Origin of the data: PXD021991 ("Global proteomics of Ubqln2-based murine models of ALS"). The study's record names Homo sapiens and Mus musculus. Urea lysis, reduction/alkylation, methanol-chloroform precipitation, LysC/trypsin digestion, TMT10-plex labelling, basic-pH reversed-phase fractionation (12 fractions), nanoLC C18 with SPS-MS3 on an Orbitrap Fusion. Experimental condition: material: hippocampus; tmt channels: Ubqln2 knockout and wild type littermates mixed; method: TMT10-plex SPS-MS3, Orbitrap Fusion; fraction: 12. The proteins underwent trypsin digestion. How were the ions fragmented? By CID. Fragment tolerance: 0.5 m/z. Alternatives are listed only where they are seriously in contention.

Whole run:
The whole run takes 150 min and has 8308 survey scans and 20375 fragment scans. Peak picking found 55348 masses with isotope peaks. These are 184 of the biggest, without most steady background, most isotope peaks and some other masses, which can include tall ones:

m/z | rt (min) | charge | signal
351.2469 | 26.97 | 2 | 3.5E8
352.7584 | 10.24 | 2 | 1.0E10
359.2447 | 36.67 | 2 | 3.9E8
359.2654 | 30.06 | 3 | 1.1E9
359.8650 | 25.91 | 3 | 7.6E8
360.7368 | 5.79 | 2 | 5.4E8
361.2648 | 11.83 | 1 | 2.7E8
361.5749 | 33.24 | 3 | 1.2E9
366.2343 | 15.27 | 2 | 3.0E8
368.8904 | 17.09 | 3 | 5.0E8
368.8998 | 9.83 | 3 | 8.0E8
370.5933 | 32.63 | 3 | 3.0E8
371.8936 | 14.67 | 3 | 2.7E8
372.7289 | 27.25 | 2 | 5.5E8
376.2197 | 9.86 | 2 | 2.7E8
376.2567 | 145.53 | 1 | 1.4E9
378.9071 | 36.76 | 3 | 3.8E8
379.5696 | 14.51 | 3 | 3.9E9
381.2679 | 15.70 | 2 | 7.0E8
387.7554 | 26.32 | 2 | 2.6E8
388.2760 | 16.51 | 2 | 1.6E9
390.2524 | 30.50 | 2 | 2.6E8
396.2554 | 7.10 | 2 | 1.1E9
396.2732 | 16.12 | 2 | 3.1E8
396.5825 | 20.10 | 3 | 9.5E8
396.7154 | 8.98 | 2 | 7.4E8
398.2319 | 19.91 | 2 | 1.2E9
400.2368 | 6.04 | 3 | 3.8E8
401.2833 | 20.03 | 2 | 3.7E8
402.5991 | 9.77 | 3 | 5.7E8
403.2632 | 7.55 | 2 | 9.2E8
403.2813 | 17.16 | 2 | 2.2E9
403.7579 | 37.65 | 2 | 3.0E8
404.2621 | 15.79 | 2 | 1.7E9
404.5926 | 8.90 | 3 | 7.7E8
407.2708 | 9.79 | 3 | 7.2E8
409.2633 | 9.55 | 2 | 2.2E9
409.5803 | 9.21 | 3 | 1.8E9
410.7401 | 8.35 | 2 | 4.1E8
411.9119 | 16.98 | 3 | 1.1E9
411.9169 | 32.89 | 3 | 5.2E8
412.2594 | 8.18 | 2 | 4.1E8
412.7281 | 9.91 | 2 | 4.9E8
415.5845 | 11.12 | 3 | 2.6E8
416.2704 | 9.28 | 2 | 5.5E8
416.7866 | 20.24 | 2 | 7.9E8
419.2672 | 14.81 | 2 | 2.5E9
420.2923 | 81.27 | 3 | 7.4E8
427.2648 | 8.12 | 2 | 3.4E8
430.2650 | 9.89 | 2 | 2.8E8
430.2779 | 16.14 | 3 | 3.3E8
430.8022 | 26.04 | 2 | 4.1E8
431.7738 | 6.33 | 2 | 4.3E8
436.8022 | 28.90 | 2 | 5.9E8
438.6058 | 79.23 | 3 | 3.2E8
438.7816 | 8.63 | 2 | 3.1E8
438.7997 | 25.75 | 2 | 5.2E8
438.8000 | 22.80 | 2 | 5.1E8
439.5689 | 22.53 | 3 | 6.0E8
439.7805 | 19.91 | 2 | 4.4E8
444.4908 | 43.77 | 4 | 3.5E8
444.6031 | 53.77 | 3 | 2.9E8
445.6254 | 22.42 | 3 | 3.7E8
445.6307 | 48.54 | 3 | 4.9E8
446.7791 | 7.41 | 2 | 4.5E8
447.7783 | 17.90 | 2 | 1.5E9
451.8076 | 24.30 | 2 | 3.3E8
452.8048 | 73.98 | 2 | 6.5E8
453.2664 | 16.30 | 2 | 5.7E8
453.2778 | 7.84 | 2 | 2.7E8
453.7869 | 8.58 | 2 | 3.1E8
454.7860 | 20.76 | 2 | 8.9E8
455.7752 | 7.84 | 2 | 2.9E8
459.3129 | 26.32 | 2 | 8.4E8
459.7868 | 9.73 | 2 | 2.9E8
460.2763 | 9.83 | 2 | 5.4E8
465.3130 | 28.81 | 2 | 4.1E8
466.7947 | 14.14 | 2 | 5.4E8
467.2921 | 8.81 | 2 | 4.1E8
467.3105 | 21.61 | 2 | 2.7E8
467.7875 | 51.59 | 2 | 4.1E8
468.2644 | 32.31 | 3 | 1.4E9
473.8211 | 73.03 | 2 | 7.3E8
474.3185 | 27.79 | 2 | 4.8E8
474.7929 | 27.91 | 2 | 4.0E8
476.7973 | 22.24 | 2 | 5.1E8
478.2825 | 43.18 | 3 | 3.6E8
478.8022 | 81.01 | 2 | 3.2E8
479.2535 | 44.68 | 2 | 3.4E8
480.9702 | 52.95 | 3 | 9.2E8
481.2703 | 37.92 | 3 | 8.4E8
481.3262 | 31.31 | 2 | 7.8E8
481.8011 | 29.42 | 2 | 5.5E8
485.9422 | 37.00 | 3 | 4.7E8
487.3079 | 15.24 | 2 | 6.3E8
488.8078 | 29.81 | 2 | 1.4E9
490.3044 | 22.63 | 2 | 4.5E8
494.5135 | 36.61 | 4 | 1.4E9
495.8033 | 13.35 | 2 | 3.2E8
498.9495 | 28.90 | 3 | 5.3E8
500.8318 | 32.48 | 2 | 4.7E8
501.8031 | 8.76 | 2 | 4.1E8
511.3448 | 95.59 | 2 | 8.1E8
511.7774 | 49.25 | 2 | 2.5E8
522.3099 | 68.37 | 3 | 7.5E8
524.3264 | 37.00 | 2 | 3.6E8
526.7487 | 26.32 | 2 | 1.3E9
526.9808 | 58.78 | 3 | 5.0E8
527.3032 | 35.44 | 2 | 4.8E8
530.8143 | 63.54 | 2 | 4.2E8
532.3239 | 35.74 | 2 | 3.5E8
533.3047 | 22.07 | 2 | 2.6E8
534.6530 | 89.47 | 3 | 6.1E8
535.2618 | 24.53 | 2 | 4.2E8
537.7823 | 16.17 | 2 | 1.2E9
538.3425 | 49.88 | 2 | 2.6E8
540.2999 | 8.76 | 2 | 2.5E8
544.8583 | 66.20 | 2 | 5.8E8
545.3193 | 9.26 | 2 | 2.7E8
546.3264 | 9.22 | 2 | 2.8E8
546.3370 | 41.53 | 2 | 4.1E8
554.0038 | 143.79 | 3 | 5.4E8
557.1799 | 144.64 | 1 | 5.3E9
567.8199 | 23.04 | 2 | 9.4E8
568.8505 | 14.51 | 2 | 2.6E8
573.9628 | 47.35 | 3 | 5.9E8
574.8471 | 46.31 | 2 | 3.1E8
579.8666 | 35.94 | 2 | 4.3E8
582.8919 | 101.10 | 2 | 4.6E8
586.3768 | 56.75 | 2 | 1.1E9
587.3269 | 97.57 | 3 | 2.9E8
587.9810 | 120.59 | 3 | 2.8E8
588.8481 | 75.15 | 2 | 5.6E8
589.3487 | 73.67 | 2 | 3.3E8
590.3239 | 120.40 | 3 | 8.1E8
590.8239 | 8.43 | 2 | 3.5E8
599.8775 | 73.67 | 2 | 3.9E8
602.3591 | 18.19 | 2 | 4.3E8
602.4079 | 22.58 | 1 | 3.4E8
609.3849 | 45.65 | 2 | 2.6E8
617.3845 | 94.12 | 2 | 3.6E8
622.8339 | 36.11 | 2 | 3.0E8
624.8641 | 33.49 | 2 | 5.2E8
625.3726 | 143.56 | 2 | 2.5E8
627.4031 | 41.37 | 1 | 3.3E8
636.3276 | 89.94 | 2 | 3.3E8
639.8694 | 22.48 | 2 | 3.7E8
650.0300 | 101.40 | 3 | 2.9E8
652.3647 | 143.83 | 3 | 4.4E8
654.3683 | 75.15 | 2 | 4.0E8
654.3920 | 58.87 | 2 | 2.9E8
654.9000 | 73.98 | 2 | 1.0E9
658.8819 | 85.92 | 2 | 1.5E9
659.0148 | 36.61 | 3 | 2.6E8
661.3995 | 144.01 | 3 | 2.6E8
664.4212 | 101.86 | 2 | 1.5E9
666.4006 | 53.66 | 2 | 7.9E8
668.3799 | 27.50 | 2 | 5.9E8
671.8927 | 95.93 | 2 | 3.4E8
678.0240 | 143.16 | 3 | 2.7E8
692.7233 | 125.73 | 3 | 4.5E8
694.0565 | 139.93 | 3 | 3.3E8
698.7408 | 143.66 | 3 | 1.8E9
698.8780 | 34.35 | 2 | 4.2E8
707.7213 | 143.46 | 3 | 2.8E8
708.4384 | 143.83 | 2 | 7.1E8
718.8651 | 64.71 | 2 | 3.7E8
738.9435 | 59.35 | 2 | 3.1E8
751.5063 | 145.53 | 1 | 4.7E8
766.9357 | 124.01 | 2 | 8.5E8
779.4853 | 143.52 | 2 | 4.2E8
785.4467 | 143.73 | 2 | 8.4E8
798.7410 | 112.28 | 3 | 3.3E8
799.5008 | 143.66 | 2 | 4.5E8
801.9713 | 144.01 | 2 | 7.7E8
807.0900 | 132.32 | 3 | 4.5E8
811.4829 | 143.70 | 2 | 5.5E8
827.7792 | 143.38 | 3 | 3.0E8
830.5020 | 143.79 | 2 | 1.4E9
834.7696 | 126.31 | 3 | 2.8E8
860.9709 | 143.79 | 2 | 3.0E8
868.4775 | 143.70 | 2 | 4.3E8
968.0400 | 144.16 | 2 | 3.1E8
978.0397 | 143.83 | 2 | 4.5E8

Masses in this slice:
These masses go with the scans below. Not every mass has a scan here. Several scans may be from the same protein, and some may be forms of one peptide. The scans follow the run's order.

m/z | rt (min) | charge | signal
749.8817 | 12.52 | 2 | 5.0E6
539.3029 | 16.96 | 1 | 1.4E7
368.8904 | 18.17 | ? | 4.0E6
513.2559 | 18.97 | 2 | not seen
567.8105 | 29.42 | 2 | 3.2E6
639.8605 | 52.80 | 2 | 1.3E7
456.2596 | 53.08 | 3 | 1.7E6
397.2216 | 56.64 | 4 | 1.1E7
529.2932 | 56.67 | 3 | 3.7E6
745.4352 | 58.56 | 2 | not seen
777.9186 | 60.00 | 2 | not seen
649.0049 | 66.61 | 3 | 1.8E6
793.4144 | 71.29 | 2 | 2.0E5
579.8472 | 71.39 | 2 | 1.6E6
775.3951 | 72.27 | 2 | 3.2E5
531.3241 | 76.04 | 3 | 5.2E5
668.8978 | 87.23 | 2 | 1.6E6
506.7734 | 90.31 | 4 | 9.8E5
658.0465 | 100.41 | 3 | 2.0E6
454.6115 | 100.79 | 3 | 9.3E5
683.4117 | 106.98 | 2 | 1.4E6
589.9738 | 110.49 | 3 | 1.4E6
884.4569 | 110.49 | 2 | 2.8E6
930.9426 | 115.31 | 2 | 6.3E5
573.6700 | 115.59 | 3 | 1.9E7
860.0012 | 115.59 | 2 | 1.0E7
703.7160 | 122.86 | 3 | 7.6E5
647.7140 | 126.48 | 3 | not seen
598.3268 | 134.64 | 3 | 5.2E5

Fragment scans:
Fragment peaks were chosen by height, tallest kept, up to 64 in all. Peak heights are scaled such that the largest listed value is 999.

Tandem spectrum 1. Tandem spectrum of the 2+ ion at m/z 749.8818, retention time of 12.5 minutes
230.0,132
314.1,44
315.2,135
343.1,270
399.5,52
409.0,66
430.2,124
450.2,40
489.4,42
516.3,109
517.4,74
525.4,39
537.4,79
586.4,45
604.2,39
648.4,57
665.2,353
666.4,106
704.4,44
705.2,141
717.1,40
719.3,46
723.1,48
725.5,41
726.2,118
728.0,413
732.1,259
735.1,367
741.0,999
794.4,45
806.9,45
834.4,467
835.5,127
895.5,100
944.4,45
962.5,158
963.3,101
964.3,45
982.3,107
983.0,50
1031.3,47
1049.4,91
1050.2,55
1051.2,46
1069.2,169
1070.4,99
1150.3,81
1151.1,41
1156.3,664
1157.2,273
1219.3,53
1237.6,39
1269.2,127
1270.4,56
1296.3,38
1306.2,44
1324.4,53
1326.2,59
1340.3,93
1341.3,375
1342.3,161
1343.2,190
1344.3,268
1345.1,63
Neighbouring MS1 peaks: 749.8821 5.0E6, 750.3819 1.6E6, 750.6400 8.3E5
Best match: [TMT6plex]-LSSSTEQSTSSR
Probability correct: 99%
Identified fragments:
741.0  p-18^2+
1156.3  y11
834.4  b6
665.2  y6
1157.2  y11 isotope
343.1  b1
1069.2  y10
962.5  b7
705.2  b5
315.2  a1
835.5  b6 isotope
430.2  b2
982.3  y9
666.4  y6 isotope
895.5  y8
1070.4  y10 isotope
1049.4  b8
1150.3  b9
1050.2  b8 isotope
1324.4  b11
944.4  b7-18
489.4  a3
450.2  y4
604.2  b4
1237.6  b10

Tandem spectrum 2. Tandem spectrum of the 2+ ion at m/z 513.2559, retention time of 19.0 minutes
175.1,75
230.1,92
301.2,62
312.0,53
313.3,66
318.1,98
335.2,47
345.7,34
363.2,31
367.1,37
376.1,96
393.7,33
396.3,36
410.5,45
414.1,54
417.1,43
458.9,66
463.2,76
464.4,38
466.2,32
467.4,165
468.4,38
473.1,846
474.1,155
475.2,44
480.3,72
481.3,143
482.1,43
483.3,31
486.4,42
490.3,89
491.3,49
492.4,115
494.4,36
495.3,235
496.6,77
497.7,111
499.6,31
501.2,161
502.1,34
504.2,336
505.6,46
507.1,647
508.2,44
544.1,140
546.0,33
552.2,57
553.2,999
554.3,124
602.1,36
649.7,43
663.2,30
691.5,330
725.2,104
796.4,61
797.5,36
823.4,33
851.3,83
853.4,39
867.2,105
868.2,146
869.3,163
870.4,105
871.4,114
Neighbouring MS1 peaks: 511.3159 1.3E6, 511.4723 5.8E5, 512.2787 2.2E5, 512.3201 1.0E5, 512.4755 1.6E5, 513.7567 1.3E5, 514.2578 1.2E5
Best match: [TMT6plex]-AGDAFC[Carbamidomethyl]R
Probability correct: 95%
Identified fragments:
553.2  y4
473.1  b3
504.2  p-18^2+
474.1  b3 isotope
544.1  b4
554.3  y4 isotope
725.2  y6
318.1  y2-17
851.3  b6
175.1  y1
301.2  b1
482.1  y3

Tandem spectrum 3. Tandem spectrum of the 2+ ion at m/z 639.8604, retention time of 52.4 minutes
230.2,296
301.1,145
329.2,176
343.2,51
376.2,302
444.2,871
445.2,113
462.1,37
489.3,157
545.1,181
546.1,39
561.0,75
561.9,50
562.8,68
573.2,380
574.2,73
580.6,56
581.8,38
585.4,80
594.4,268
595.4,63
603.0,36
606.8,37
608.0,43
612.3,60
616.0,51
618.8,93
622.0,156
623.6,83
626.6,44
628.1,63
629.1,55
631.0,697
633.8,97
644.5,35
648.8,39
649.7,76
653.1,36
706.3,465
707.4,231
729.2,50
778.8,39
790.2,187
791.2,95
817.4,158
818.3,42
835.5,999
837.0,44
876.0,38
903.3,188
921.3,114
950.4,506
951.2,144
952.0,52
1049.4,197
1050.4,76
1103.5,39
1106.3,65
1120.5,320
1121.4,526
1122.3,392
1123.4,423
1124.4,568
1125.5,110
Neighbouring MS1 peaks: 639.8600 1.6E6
Best match: [TMT6plex]-VDEGC[Carbamidomethyl]LK[TMT6plex]
Probability correct: 99%
Identified fragments:
835.5  y5
444.2  b2
631.0  p-18^2+
950.4  y6
706.3  y4
573.2  b3
376.2  y1
707.4  y4 isotope
903.3  b6
790.2  b5
329.2  b1
817.4  y5-18
489.3  y2
301.1  a1
951.2  y6 isotope
445.2  b2 isotope
791.2  b5 isotope
574.2  b3 isotope
612.3  b4-18

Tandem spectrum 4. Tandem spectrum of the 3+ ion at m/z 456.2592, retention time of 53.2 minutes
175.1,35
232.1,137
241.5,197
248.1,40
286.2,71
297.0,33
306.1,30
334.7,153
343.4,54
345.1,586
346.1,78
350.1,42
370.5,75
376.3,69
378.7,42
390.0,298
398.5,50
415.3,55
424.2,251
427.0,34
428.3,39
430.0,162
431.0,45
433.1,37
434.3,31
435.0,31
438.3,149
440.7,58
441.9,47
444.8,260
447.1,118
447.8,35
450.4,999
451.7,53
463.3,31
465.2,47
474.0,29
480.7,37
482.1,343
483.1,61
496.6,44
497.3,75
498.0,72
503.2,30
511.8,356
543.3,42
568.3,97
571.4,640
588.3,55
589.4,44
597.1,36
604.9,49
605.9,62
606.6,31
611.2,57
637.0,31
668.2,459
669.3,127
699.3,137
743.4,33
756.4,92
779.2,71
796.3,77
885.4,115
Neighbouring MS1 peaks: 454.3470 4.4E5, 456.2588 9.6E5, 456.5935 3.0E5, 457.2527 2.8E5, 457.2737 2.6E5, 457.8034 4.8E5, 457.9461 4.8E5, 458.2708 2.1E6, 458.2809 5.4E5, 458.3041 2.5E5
Best match: [TMT6plex]-DIIQGEHLGR
Probability correct: 99%
Identified fragments:
450.4  p-18^3+
571.4  b3
345.1  b1 or y3
668.2  y6
511.8  y9^2+ or b7^2+
482.1  y4
241.5  y4^2+
334.7  y6^2+
699.3  b4
232.1  y2
669.3  y6 isotope
885.4  b6
568.3  b8^2+
756.4  b5
796.3  y7
483.1  y4 isotope
611.2  y5
465.2  y4-17
543.3  a3
175.1  y1
306.1  y5^2+

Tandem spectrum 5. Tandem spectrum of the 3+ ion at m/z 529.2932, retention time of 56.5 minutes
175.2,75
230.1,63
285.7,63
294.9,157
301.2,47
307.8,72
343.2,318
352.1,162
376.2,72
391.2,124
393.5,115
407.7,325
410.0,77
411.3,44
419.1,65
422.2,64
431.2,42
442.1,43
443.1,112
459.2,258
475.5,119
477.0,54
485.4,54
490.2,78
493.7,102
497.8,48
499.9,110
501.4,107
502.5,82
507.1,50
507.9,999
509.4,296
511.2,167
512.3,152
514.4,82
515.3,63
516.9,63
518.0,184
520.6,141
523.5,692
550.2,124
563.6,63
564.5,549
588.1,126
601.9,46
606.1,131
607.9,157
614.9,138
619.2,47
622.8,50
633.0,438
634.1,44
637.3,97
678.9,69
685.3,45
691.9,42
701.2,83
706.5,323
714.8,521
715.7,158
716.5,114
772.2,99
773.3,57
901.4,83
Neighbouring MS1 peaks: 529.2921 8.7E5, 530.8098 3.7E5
Best match: [TMT6plex]-AIRDEAIEHFR
Probability correct: 99%
Identified fragments:
523.5  p-18^3+
564.5  b8^2+
633.0  b9^2+
407.7  b5^2+
706.5  b10^2+
343.2  b4^2+
459.2  y3
294.9  y4^2+
588.1  y4
499.9  b7^2+ or y8-18^2+
901.4  y7
701.2  y5
175.2  y1
230.1  y3^2+
301.2  b1
685.3  b4

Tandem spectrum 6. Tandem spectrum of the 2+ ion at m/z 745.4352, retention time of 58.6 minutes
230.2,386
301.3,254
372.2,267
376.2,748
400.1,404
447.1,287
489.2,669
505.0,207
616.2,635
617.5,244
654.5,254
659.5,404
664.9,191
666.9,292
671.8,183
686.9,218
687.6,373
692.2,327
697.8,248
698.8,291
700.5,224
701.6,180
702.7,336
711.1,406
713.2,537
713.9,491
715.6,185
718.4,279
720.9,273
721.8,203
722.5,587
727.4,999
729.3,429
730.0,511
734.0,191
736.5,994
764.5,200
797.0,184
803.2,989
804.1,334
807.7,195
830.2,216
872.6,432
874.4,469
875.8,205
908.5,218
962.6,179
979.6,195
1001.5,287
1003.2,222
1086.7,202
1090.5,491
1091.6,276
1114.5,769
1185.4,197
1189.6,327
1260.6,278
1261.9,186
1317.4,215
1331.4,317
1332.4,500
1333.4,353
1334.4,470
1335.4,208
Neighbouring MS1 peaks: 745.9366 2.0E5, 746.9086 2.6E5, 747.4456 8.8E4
Best match: [TMT6plex]-AVSEAGQELK[TMT6plex]
Probability correct: 99%
Identified fragments:
736.5  p-18^2+
803.2  y5
1114.5  b9
376.2  y1
489.2  y2
616.2  b4
1090.5  y8
874.4  y6
872.6  b7
400.1  b2
804.1  y5 isotope
1189.6  y9
1001.5  b8
1091.6  y8 isotope
372.2  a2
301.3  b1

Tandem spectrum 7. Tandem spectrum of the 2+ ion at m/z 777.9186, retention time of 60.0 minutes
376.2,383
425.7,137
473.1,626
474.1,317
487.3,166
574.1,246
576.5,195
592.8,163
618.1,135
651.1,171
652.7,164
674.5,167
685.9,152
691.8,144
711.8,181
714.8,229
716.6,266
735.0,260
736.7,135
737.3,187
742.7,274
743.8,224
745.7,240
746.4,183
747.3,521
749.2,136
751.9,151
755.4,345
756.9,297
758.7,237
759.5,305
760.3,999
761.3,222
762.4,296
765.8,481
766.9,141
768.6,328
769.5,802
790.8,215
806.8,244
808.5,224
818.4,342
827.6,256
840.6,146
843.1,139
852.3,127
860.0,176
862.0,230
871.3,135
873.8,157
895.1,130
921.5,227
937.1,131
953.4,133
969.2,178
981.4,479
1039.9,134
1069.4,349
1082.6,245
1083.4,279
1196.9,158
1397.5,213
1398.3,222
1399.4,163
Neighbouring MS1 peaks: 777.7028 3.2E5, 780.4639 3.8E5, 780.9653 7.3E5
Best match: [TMT6plex]-QEMEAYTPK[TMT6plex]
Probability correct: 99%
Identified fragments:
473.1  y2
747.3  b4
981.4  b6
376.2  y1
818.4  b5
768.6  p-18^2+
1082.6  b7
808.5  y5
737.3  y4
487.3  b2
618.1  b3

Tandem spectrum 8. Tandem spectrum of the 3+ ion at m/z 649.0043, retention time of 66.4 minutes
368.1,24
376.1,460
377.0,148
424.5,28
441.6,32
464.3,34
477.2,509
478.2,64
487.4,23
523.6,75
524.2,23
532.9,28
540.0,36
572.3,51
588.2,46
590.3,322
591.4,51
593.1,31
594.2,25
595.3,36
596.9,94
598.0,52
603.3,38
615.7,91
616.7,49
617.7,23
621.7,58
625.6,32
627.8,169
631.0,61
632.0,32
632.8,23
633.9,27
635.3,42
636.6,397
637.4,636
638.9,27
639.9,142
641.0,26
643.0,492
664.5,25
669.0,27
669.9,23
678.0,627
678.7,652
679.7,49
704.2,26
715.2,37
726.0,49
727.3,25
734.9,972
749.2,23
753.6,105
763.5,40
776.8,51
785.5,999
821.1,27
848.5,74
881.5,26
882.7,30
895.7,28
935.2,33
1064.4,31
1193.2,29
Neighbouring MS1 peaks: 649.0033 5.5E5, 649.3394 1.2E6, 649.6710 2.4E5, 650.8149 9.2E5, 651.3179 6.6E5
Best match: [TMT6plex]-SM[Oxidation]PSEASEQYLTK[TMT6plex]
Probability correct: 99%
Identified fragments:
785.5  b12^2+
734.9  b11^2+
678.7  b10^2+
477.2  y2
643.0  p-18^3+
376.1  y1
590.3  y3
377.0  y1 isotope
753.6  y4
596.9  b9^2+
478.2  y2 isotope
591.4  y3 isotope
572.3  y3-18
935.2  b7
1064.4  b8
881.5  y5

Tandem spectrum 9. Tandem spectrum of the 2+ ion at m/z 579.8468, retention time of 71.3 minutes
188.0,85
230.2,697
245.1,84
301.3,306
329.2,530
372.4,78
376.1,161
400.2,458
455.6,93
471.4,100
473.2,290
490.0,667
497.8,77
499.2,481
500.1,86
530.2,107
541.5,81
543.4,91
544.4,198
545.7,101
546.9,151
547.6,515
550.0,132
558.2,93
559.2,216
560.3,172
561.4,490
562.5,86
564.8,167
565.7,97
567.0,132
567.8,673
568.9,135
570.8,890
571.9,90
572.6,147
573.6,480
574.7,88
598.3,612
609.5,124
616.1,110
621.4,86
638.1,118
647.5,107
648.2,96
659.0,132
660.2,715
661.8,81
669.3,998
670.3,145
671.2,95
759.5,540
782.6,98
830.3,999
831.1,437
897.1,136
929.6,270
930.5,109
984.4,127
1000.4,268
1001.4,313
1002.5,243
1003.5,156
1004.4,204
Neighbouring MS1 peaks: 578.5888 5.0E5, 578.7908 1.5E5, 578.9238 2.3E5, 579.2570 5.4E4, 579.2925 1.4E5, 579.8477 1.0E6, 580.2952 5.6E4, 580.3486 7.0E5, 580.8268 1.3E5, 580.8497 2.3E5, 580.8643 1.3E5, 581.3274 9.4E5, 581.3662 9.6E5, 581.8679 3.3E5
Best match: [TMT6plex]-VAVVAPMSR
Probability correct: 99%
Identified fragments:
830.3  y8
669.3  b5
570.8  p-18^2+
660.2  y6
490.0  y4
598.3  b4
329.2  b1
561.4  y5
499.2  b3
400.2  b2
376.1  y3-17
670.3  b5 isotope
984.4  b8
562.5  y5 isotope
500.1  b3 isotope
372.4  a2

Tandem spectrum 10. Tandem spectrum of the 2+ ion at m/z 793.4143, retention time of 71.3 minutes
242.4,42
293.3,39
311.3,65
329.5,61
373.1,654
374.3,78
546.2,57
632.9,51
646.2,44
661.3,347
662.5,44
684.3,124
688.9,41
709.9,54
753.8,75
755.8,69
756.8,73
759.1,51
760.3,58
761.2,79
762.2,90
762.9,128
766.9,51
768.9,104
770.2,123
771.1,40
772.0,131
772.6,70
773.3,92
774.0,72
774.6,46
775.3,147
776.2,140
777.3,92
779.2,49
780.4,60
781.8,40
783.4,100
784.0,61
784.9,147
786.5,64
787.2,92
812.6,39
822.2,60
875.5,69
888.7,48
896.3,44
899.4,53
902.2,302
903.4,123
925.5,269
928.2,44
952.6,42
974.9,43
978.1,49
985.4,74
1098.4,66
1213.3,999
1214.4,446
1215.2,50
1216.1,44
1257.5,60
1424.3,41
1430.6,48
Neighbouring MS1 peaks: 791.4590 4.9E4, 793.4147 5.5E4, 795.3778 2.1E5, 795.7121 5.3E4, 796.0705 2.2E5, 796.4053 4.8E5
Best match: [TMT6plex]-VGC[Carbamidomethyl]DLQPVDPTR
Probability correct: 99%
Identified fragments:
373.1  y3
661.3  b4
902.2  b6
925.5  y8
684.3  y6
903.4  b6 isotope
374.3  y3 isotope
1098.4  b8
1257.5  y11
546.2  b3

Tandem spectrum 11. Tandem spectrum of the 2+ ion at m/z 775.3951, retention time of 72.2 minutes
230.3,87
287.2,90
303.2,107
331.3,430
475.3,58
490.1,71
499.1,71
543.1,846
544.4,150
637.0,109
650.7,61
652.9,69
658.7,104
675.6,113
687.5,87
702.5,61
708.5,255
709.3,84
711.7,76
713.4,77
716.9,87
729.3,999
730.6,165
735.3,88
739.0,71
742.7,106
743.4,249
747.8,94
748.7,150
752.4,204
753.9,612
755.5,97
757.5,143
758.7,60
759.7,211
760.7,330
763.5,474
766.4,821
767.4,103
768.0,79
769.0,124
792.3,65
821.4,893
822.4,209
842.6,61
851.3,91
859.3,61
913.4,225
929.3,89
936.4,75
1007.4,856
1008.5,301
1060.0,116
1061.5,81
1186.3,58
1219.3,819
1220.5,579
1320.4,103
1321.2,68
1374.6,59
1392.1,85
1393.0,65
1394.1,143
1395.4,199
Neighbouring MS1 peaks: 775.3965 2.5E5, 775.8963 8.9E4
Best match: [TMT6plex]-TPDADLAFGNSGR
Probability correct: 99%
Identified fragments:
729.3  b5
821.4  y8
1007.4  y10
543.1  b3
766.4  p-18^2+
1219.3  y12
1220.5  y12 isotope
331.3  b1
1008.5  y10 isotope
708.5  y7
913.4  b7
822.4  y8 isotope
637.0  y6
303.2  a1
709.3  y7 isotope
936.4  y9
490.1  y5
842.6  b6

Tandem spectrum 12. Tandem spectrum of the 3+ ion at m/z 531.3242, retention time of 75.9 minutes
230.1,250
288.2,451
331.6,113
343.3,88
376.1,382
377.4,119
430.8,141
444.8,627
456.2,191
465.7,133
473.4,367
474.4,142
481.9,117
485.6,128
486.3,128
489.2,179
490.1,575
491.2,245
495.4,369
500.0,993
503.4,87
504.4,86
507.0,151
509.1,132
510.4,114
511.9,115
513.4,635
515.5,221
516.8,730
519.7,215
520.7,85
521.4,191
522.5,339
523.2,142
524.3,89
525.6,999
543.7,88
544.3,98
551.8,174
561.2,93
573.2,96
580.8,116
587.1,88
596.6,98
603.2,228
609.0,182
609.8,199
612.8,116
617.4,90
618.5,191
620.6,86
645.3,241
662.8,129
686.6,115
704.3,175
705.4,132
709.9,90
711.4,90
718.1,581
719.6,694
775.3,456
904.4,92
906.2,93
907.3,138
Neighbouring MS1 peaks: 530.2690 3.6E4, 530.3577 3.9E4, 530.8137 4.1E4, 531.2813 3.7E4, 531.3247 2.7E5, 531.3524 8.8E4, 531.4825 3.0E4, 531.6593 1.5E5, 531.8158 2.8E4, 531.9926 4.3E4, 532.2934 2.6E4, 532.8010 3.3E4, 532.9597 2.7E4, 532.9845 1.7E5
Best match: [TMT6plex]-RYIPETLNK[TMT6plex]
Probability correct: 98%
Identified fragments:
525.6  p-18^3+
444.8  b5^2+
490.1  y2
376.1  y1
495.4  b6^2+
522.5  y7^2+
491.2  y2 isotope
645.3  b3-17
603.2  y3
609.0  b8^2+
704.3  y4
551.8  b7^2+
465.7  y6^2+
331.6  b3^2+

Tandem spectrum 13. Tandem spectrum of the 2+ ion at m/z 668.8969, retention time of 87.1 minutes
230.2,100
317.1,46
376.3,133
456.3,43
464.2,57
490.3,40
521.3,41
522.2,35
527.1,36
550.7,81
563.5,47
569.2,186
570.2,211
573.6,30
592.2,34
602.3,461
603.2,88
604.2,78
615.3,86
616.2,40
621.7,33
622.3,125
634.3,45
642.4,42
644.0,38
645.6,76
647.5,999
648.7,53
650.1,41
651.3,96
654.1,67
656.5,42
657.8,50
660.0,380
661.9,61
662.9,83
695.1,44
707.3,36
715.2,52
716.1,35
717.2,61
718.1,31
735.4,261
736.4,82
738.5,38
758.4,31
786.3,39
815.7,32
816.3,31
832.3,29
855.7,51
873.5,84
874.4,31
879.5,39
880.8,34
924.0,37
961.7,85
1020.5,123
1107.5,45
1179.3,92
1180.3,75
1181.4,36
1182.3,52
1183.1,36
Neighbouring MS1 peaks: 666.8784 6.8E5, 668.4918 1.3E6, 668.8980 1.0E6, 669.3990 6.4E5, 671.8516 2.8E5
Best match: [TMT6plex]-SFGTLPEK[TMT6plex]
Probability correct: 99%
Identified fragments:
602.3  y3
660.0  p-18^2+
735.4  b5
376.3  y1
622.3  b4
1020.5  y7
603.2  y3 isotope
961.7  b7
873.5  y6
736.4  b5 isotope
464.2  b2
317.1  b1
521.3  b3
874.4  y6 isotope

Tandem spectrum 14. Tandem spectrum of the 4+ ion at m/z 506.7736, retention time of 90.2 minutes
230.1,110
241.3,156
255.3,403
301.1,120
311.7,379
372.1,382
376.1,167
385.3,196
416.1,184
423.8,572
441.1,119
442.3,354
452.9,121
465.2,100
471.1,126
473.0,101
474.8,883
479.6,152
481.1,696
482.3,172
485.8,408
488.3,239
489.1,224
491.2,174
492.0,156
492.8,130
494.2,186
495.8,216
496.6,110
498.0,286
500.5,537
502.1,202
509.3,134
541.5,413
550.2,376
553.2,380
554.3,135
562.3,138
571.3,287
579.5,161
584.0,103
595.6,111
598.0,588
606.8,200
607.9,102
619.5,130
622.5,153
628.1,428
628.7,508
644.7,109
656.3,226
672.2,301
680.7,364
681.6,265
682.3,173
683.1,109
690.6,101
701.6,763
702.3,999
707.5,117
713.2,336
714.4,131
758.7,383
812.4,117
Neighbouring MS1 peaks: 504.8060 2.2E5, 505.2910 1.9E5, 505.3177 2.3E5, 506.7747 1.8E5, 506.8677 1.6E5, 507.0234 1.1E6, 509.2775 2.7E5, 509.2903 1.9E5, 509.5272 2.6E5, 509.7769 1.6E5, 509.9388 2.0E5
Best match: [TMT6plex]-AAHIFNESLVC[Carbamidomethyl]HQIR
Probability correct: 99%
Identified fragments:
702.3  y11^2+
481.1  a3
628.7  y10^2+
255.3  b3^2+
758.7  y12^2+
372.1  b2
553.2  y4
311.7  b4^2+
550.2  b8^2+
442.3  b6^2+
713.2  y5
571.3  y9^2+
656.3  b10^2+
606.8  b9^2+
385.3  b5^2+
416.1  y3
491.2  b3-18
554.3  y4 isotope
509.3  b3
301.1  b1
812.4  y6

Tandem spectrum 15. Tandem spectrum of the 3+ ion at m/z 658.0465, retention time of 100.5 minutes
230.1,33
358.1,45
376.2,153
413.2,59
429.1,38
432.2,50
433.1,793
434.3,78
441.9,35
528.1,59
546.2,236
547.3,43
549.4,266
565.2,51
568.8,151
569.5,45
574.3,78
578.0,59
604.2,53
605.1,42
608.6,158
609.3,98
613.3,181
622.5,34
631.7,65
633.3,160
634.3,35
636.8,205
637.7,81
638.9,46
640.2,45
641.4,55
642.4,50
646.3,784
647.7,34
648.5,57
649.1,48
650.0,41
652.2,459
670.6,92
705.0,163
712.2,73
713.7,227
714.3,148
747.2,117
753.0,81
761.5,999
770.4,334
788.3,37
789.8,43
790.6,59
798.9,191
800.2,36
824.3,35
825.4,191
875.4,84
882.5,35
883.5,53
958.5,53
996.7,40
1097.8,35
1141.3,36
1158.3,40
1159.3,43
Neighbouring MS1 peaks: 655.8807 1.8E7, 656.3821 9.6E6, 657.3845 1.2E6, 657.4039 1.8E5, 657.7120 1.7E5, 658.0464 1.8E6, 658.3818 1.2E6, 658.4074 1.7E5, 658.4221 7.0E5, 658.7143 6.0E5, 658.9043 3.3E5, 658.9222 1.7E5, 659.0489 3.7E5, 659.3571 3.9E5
Best match: [TMT6plex]-ASPNLIGNTGANSLGK[TMT6plex]
Probability correct: 99%
Identified fragments:
761.5  b14-18^2+
433.1  y2
652.2  p-18^3+
770.4  b14^2+
549.4  b9^2+
546.2  y3
713.7  b13^2+
798.9  b15^2+
825.4  b6
613.3  b11^2+
705.0  b13-18^2+
633.3  y4
376.2  y1
568.8  b10-18^2+
747.2  y5
670.6  b12^2+
875.4  y7
434.3  y2 isotope
574.3  y10^2+
712.2  b5
604.2  b11-18^2+
358.1  y1-18
547.3  y3 isotope
789.8  b15-18^2+
882.5  b7
634.3  y4 isotope

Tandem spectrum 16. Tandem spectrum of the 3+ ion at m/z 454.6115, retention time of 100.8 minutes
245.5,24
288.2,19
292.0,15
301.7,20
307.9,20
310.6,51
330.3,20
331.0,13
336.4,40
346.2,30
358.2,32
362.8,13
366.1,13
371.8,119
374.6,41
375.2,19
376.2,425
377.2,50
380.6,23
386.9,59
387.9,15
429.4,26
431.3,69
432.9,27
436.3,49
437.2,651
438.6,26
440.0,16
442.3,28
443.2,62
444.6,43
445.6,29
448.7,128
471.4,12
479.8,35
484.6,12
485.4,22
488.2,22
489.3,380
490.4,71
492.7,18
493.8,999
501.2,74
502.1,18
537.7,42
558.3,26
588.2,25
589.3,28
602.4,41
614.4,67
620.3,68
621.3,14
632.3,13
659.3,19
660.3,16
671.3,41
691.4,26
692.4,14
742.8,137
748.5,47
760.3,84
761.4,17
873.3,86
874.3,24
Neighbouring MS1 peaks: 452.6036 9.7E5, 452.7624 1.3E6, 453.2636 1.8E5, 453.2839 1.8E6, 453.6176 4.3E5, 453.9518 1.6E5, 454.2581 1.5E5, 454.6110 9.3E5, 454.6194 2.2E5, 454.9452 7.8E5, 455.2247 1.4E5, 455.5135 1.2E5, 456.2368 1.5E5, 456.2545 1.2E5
Best match: [TMT6plex]-EQAIAMLK[TMT6plex]
Probability correct: 98%
Identified fragments:
493.8  b7^2+
437.2  b6^2+
376.2  y1
489.3  y2
448.7  p-18^3+
371.8  b5^2+
873.3  b6
490.4  y2 isotope
620.3  y3
310.6  y3^2+
377.2  y1 isotope
671.3  b4
358.2  y1-18
346.2  y4^2+
558.3  b3
691.4  y4
874.3  b6 isotope
621.3  y3 isotope
692.4  y4 isotope

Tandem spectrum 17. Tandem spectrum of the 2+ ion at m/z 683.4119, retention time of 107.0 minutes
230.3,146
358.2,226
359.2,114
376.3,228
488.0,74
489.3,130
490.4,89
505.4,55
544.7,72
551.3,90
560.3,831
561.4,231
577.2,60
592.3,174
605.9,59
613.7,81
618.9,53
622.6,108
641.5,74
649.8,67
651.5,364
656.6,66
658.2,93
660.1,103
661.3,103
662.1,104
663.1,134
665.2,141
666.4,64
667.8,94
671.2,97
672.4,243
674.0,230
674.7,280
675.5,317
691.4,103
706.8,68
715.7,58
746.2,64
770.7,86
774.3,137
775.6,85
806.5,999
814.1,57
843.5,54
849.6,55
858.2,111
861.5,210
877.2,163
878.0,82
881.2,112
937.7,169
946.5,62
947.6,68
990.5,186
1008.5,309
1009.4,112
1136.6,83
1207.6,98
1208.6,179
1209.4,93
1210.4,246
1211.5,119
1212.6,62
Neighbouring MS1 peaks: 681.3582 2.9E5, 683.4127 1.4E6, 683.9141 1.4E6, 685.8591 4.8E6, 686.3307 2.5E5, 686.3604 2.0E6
Best match: [TMT6plex]-QFSVDALK[TMT6plex]
Probability correct: 99%
Identified fragments:
806.5  b5
560.3  y3
675.5  y4
1008.5  y7
674.7  p-18^2+
561.4  y3 isotope
376.3  y1
358.2  b1
861.5  y6
990.5  b7
592.3  b3
774.3  y5
489.3  y2
1009.4  y7 isotope
691.4  b4
843.5  y6-18

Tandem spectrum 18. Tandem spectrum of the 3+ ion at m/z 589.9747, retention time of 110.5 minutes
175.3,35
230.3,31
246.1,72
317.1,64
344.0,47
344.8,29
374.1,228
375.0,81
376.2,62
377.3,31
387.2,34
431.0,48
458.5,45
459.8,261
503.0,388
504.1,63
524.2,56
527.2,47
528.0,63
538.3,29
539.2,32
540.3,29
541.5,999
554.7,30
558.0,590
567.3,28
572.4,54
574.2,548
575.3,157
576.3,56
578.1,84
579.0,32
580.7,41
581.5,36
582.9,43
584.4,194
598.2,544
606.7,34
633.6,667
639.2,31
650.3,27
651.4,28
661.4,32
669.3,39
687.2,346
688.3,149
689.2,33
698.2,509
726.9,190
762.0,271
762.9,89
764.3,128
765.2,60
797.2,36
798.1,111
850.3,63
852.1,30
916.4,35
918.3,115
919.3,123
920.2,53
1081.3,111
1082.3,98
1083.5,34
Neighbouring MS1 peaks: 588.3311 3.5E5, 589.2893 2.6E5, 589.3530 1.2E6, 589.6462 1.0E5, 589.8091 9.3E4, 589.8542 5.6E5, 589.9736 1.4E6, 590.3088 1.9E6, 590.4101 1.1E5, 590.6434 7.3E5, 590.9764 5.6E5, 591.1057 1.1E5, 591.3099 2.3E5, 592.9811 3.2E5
Best match: [TMT6plex]-FIC[Carbamidomethyl]NPGYIAEGAAR
Probability correct: 99%
Identified fragments:
541.5  b7^2+
633.6  b9^2+
574.2  y6
598.2  b8^2+
698.2  b10^2+
503.0  y5
687.2  y7
762.0  b12^2+
459.8  b6^2+
374.1  y4
575.3  y6 isotope
688.3  y7 isotope
764.3  b4
918.3  b6
1081.3  b7
375.0  y4 isotope
246.1  y2
317.1  y3
850.3  y8
504.1  y5 isotope
765.2  b4 isotope
344.0  y7^2+
797.2  b13^2+
650.3  b3

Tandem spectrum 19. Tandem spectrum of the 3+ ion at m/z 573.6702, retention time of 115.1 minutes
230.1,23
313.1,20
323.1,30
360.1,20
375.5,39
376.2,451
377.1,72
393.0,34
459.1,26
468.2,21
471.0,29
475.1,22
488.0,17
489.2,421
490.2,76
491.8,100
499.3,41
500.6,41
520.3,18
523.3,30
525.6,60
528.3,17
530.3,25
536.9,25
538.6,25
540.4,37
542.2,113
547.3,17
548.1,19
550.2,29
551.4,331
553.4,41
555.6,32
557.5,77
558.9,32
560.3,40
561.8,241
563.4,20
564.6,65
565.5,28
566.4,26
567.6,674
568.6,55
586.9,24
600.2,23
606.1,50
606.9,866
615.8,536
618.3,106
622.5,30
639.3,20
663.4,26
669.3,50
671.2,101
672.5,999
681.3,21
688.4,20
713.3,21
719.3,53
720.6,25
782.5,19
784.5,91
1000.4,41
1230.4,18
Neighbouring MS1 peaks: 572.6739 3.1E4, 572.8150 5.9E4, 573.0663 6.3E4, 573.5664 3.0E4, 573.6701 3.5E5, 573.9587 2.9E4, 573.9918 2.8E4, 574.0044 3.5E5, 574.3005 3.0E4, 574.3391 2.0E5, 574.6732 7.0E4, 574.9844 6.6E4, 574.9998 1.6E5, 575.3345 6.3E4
Best match: [TMT6plex]-NDLVISETELK[TMT6plex]
Probability correct: 99%
Identified fragments:
672.5  b10^2+
606.9  b9-18^2+
567.6  p-18^3+
615.8  b9^2+
376.2  y1
489.2  y2
551.4  b8^2+
542.2  b8-18^2+
618.3  y3
671.2  b4
491.8  b7-18^2+
784.5  b5
490.2  y2 isotope
377.1  y1 isotope
719.3  y4
1000.4  b7
663.4  b10-18^2+
459.1  b2
600.2  y3-18
468.2  y6^2+
688.4  y10^2+

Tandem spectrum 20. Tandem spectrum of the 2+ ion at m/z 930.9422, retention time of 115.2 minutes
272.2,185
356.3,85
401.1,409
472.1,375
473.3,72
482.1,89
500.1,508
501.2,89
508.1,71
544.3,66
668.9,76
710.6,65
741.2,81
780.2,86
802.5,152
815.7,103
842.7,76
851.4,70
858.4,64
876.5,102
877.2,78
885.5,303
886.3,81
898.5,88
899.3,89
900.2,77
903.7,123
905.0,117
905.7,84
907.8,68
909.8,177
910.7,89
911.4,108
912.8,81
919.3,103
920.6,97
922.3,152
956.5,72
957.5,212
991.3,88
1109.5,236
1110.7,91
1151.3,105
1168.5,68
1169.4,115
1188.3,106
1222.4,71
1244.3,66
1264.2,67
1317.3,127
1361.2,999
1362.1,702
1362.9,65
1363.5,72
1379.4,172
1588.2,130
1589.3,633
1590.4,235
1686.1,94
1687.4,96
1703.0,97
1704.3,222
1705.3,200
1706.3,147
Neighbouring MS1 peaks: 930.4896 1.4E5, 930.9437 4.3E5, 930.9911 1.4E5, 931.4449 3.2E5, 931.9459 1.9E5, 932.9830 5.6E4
Best match: [TMT6plex]-GNVPLC[Carbamidomethyl]SYC[Carbamidomethyl]VFC[Carbamidomethyl]R
Probability correct: 99%
Identified fragments:
1361.2  y10
1362.1  y10 isotope
500.1  b3
401.1  b2
472.1  a3
957.5  b7
1379.4  b10
1151.3  y8
501.2  b3 isotope
482.1  y3 or b3-18
991.3  y7
741.2  y5
1264.2  y9

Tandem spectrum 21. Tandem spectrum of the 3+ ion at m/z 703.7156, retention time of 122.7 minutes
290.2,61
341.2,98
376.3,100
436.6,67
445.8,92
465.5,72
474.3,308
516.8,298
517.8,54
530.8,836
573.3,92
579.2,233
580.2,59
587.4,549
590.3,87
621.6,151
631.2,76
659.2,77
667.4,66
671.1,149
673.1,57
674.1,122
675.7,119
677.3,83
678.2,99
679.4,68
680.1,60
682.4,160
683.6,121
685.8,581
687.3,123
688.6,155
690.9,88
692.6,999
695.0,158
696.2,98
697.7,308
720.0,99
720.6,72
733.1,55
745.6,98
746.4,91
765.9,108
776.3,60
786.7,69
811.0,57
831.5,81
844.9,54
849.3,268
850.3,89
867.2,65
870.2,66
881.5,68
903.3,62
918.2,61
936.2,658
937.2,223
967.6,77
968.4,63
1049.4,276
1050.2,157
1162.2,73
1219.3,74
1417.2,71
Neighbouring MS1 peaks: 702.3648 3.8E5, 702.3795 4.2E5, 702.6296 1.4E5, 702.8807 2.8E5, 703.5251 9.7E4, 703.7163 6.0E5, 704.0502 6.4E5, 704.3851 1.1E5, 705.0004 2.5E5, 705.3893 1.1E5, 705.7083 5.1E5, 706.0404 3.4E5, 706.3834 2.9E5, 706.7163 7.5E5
Best match: [TMT6plex]-IVHLPTGIISEC[Carbamidomethyl]QQER
Probability correct: 99%
Identified fragments:
692.6  b4
530.8  b8^2+
936.2  y7
587.4  b9^2+
474.3  b7^2+
697.7  p-18^3+
1049.4  y8
849.3  y6
579.2  b3
937.2  y7 isotope
1050.2  y8 isotope
765.9  y13^2+
720.0  y5
445.8  b6^2+
850.3  y6 isotope
1219.3  y10
903.3  b14^2+
290.2  b3^2+
918.2  y7-18
580.2  b3 isotope

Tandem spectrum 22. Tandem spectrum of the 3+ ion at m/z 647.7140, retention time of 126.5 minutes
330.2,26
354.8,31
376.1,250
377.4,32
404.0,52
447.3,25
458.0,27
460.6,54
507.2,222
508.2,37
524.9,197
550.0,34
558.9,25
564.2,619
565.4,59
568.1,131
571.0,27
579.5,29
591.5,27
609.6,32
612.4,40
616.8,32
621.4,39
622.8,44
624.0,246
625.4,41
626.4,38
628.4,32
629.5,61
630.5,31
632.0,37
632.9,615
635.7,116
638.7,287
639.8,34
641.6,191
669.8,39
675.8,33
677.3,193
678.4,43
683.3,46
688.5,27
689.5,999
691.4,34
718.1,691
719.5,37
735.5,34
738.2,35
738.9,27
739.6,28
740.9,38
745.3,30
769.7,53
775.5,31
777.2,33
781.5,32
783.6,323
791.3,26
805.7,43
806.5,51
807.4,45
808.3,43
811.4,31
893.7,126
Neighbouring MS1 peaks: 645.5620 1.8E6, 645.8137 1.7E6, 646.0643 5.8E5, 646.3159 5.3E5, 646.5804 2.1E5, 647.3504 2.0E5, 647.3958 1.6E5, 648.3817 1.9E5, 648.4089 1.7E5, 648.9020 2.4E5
Best match: [TMT6plex]-VHELVLQSELGMK[TMT6plex]
Probability correct: 99%
Identified fragments:
689.5  b10^2+
718.1  b11^2+
564.2  y3
632.9  b9^2+
783.6  b12^2+
376.1  y1
624.0  b9-18^2+
507.2  y2
524.9  b7^2+
677.3  y4
641.6  p-18^3+
568.1  y8^2+ or b8^2+
678.4  y4 isotope
508.2  y2 isotope

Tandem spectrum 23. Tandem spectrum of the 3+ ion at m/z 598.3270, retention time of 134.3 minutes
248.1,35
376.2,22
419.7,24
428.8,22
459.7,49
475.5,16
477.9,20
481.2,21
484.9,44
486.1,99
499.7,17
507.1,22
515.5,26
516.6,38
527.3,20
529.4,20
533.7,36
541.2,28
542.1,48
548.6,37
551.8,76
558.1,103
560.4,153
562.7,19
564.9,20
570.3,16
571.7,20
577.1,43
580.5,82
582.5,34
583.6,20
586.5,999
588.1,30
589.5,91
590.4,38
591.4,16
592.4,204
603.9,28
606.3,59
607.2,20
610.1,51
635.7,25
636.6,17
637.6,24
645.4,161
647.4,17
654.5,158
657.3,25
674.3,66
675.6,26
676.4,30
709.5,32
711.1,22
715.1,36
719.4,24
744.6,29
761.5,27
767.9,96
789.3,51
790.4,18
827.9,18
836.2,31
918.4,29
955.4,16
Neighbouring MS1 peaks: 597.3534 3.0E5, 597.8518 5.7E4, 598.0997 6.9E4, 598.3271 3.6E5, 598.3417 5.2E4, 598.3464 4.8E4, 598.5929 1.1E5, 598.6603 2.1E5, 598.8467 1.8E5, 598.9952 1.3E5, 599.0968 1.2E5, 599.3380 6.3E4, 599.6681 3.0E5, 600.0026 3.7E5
Best match: [TMT6plex]-VISFIENSSTPVDR
Probability correct: 90%
Identified fragments:
592.4  p-18^3+
645.4  b10-18^2+
654.5  b10^2+
560.4  b8^2+
486.1  y4
674.3  y6
789.3  b5
918.4  b6
790.4  b5 isotope

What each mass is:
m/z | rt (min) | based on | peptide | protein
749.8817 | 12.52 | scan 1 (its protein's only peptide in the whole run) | [TMT6plex]-LSSSTEQSTSSR | Dvl1 (or a close relative) (rests on one peptide)
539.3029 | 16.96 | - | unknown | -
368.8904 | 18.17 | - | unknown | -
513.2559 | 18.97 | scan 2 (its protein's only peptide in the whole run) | [TMT6plex]-AGDAFC[Carbamidomethyl]R | Ctu2 (rests on one peptide)
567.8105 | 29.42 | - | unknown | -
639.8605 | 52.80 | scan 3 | [TMT6plex]-VDEGC[Carbamidomethyl]LK[TMT6plex] | Dgke
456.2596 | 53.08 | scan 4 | [TMT6plex]-DIIQGEHLGR | Jak1
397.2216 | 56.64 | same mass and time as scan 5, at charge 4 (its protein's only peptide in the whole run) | [TMT6plex]-AIRDEAIEHFR | Ndufaf1 (rests on one peptide)
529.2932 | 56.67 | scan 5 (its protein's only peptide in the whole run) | [TMT6plex]-AIRDEAIEHFR | Ndufaf1 (rests on one peptide)
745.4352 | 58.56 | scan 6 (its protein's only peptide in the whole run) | [TMT6plex]-AVSEAGQELK[TMT6plex] | Erich3 (rests on one peptide)
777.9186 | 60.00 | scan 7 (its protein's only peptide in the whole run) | [TMT6plex]-QEMEAYTPK[TMT6plex] | Gtf2h1 (rests on one peptide)
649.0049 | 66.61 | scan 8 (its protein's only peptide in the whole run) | [TMT6plex]-SM[Oxidation]PSEASEQYLTK[TMT6plex] | Nrcam (rests on one peptide)
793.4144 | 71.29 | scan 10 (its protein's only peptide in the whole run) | [TMT6plex]-VGC[Carbamidomethyl]DLQPVDPTR | Eng (rests on one peptide)
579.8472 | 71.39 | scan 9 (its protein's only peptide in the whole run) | [TMT6plex]-VAVVAPMSR | RAPGEF1 (rests on one peptide)
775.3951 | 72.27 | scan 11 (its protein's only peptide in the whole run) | [TMT6plex]-TPDADLAFGNSGR | Fmn1 (rests on one peptide)
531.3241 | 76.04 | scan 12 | [TMT6plex]-RYIPETLNK[TMT6plex] | Jak1
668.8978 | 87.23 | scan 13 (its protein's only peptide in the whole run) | [TMT6plex]-SFGTLPEK[TMT6plex] | Mdga2 (rests on one peptide)
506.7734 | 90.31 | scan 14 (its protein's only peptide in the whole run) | [TMT6plex]-AAHIFNESLVC[Carbamidomethyl]HQIR | Myo1b (rests on one peptide)
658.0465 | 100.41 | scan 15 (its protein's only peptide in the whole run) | [TMT6plex]-ASPNLIGNTGANSLGK[TMT6plex] | Mef2a (rests on one peptide)
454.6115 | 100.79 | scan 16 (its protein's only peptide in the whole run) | [TMT6plex]-EQAIAMLK[TMT6plex] | Tns3 (rests on one peptide)
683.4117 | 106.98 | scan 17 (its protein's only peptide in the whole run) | [TMT6plex]-QFSVDALK[TMT6plex] | Ifit3 (rests on one peptide)
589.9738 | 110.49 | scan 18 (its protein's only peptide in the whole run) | [TMT6plex]-FIC[Carbamidomethyl]NPGYIAEGAAR | Csmd2 (rests on one peptide)
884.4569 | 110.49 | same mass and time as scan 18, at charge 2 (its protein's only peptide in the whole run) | [TMT6plex]-FIC[Carbamidomethyl]NPGYIAEGAAR | Csmd2 (rests on one peptide)
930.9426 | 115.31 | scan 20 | [TMT6plex]-GNVPLC[Carbamidomethyl]SYC[Carbamidomethyl]VFC[Carbamidomethyl]R | Dgke
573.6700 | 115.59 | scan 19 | [TMT6plex]-NDLVISETELK[TMT6plex] | Cap2
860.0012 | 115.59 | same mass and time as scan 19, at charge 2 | [TMT6plex]-NDLVISETELK[TMT6plex] | Cap2
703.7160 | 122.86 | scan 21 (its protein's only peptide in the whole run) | [TMT6plex]-IVHLPTGIISEC[Carbamidomethyl]QQER | Mtrf1l (rests on one peptide)
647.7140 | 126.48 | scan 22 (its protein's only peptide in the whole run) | [TMT6plex]-VHELVLQSELGMK[TMT6plex] | Lars2 (rests on one peptide)
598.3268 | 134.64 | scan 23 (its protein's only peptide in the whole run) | [TMT6plex]-VISFIENSSTPVDR | Tbc1d23 (rests on one peptide)

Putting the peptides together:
- Scans 3 and 20: 2 peptides of Diacylglycerol kinase epsilon (Dgke, Q9R1C6). These scans cover residues 92-98 and 127-139 of its 564 residues.
- Scans 4 and 12: 2 peptides of Tyrosine-protein kinase JAK1 (Jak1, P52332). These scans cover residues 219-227 and 581-590 of its 1153 residues.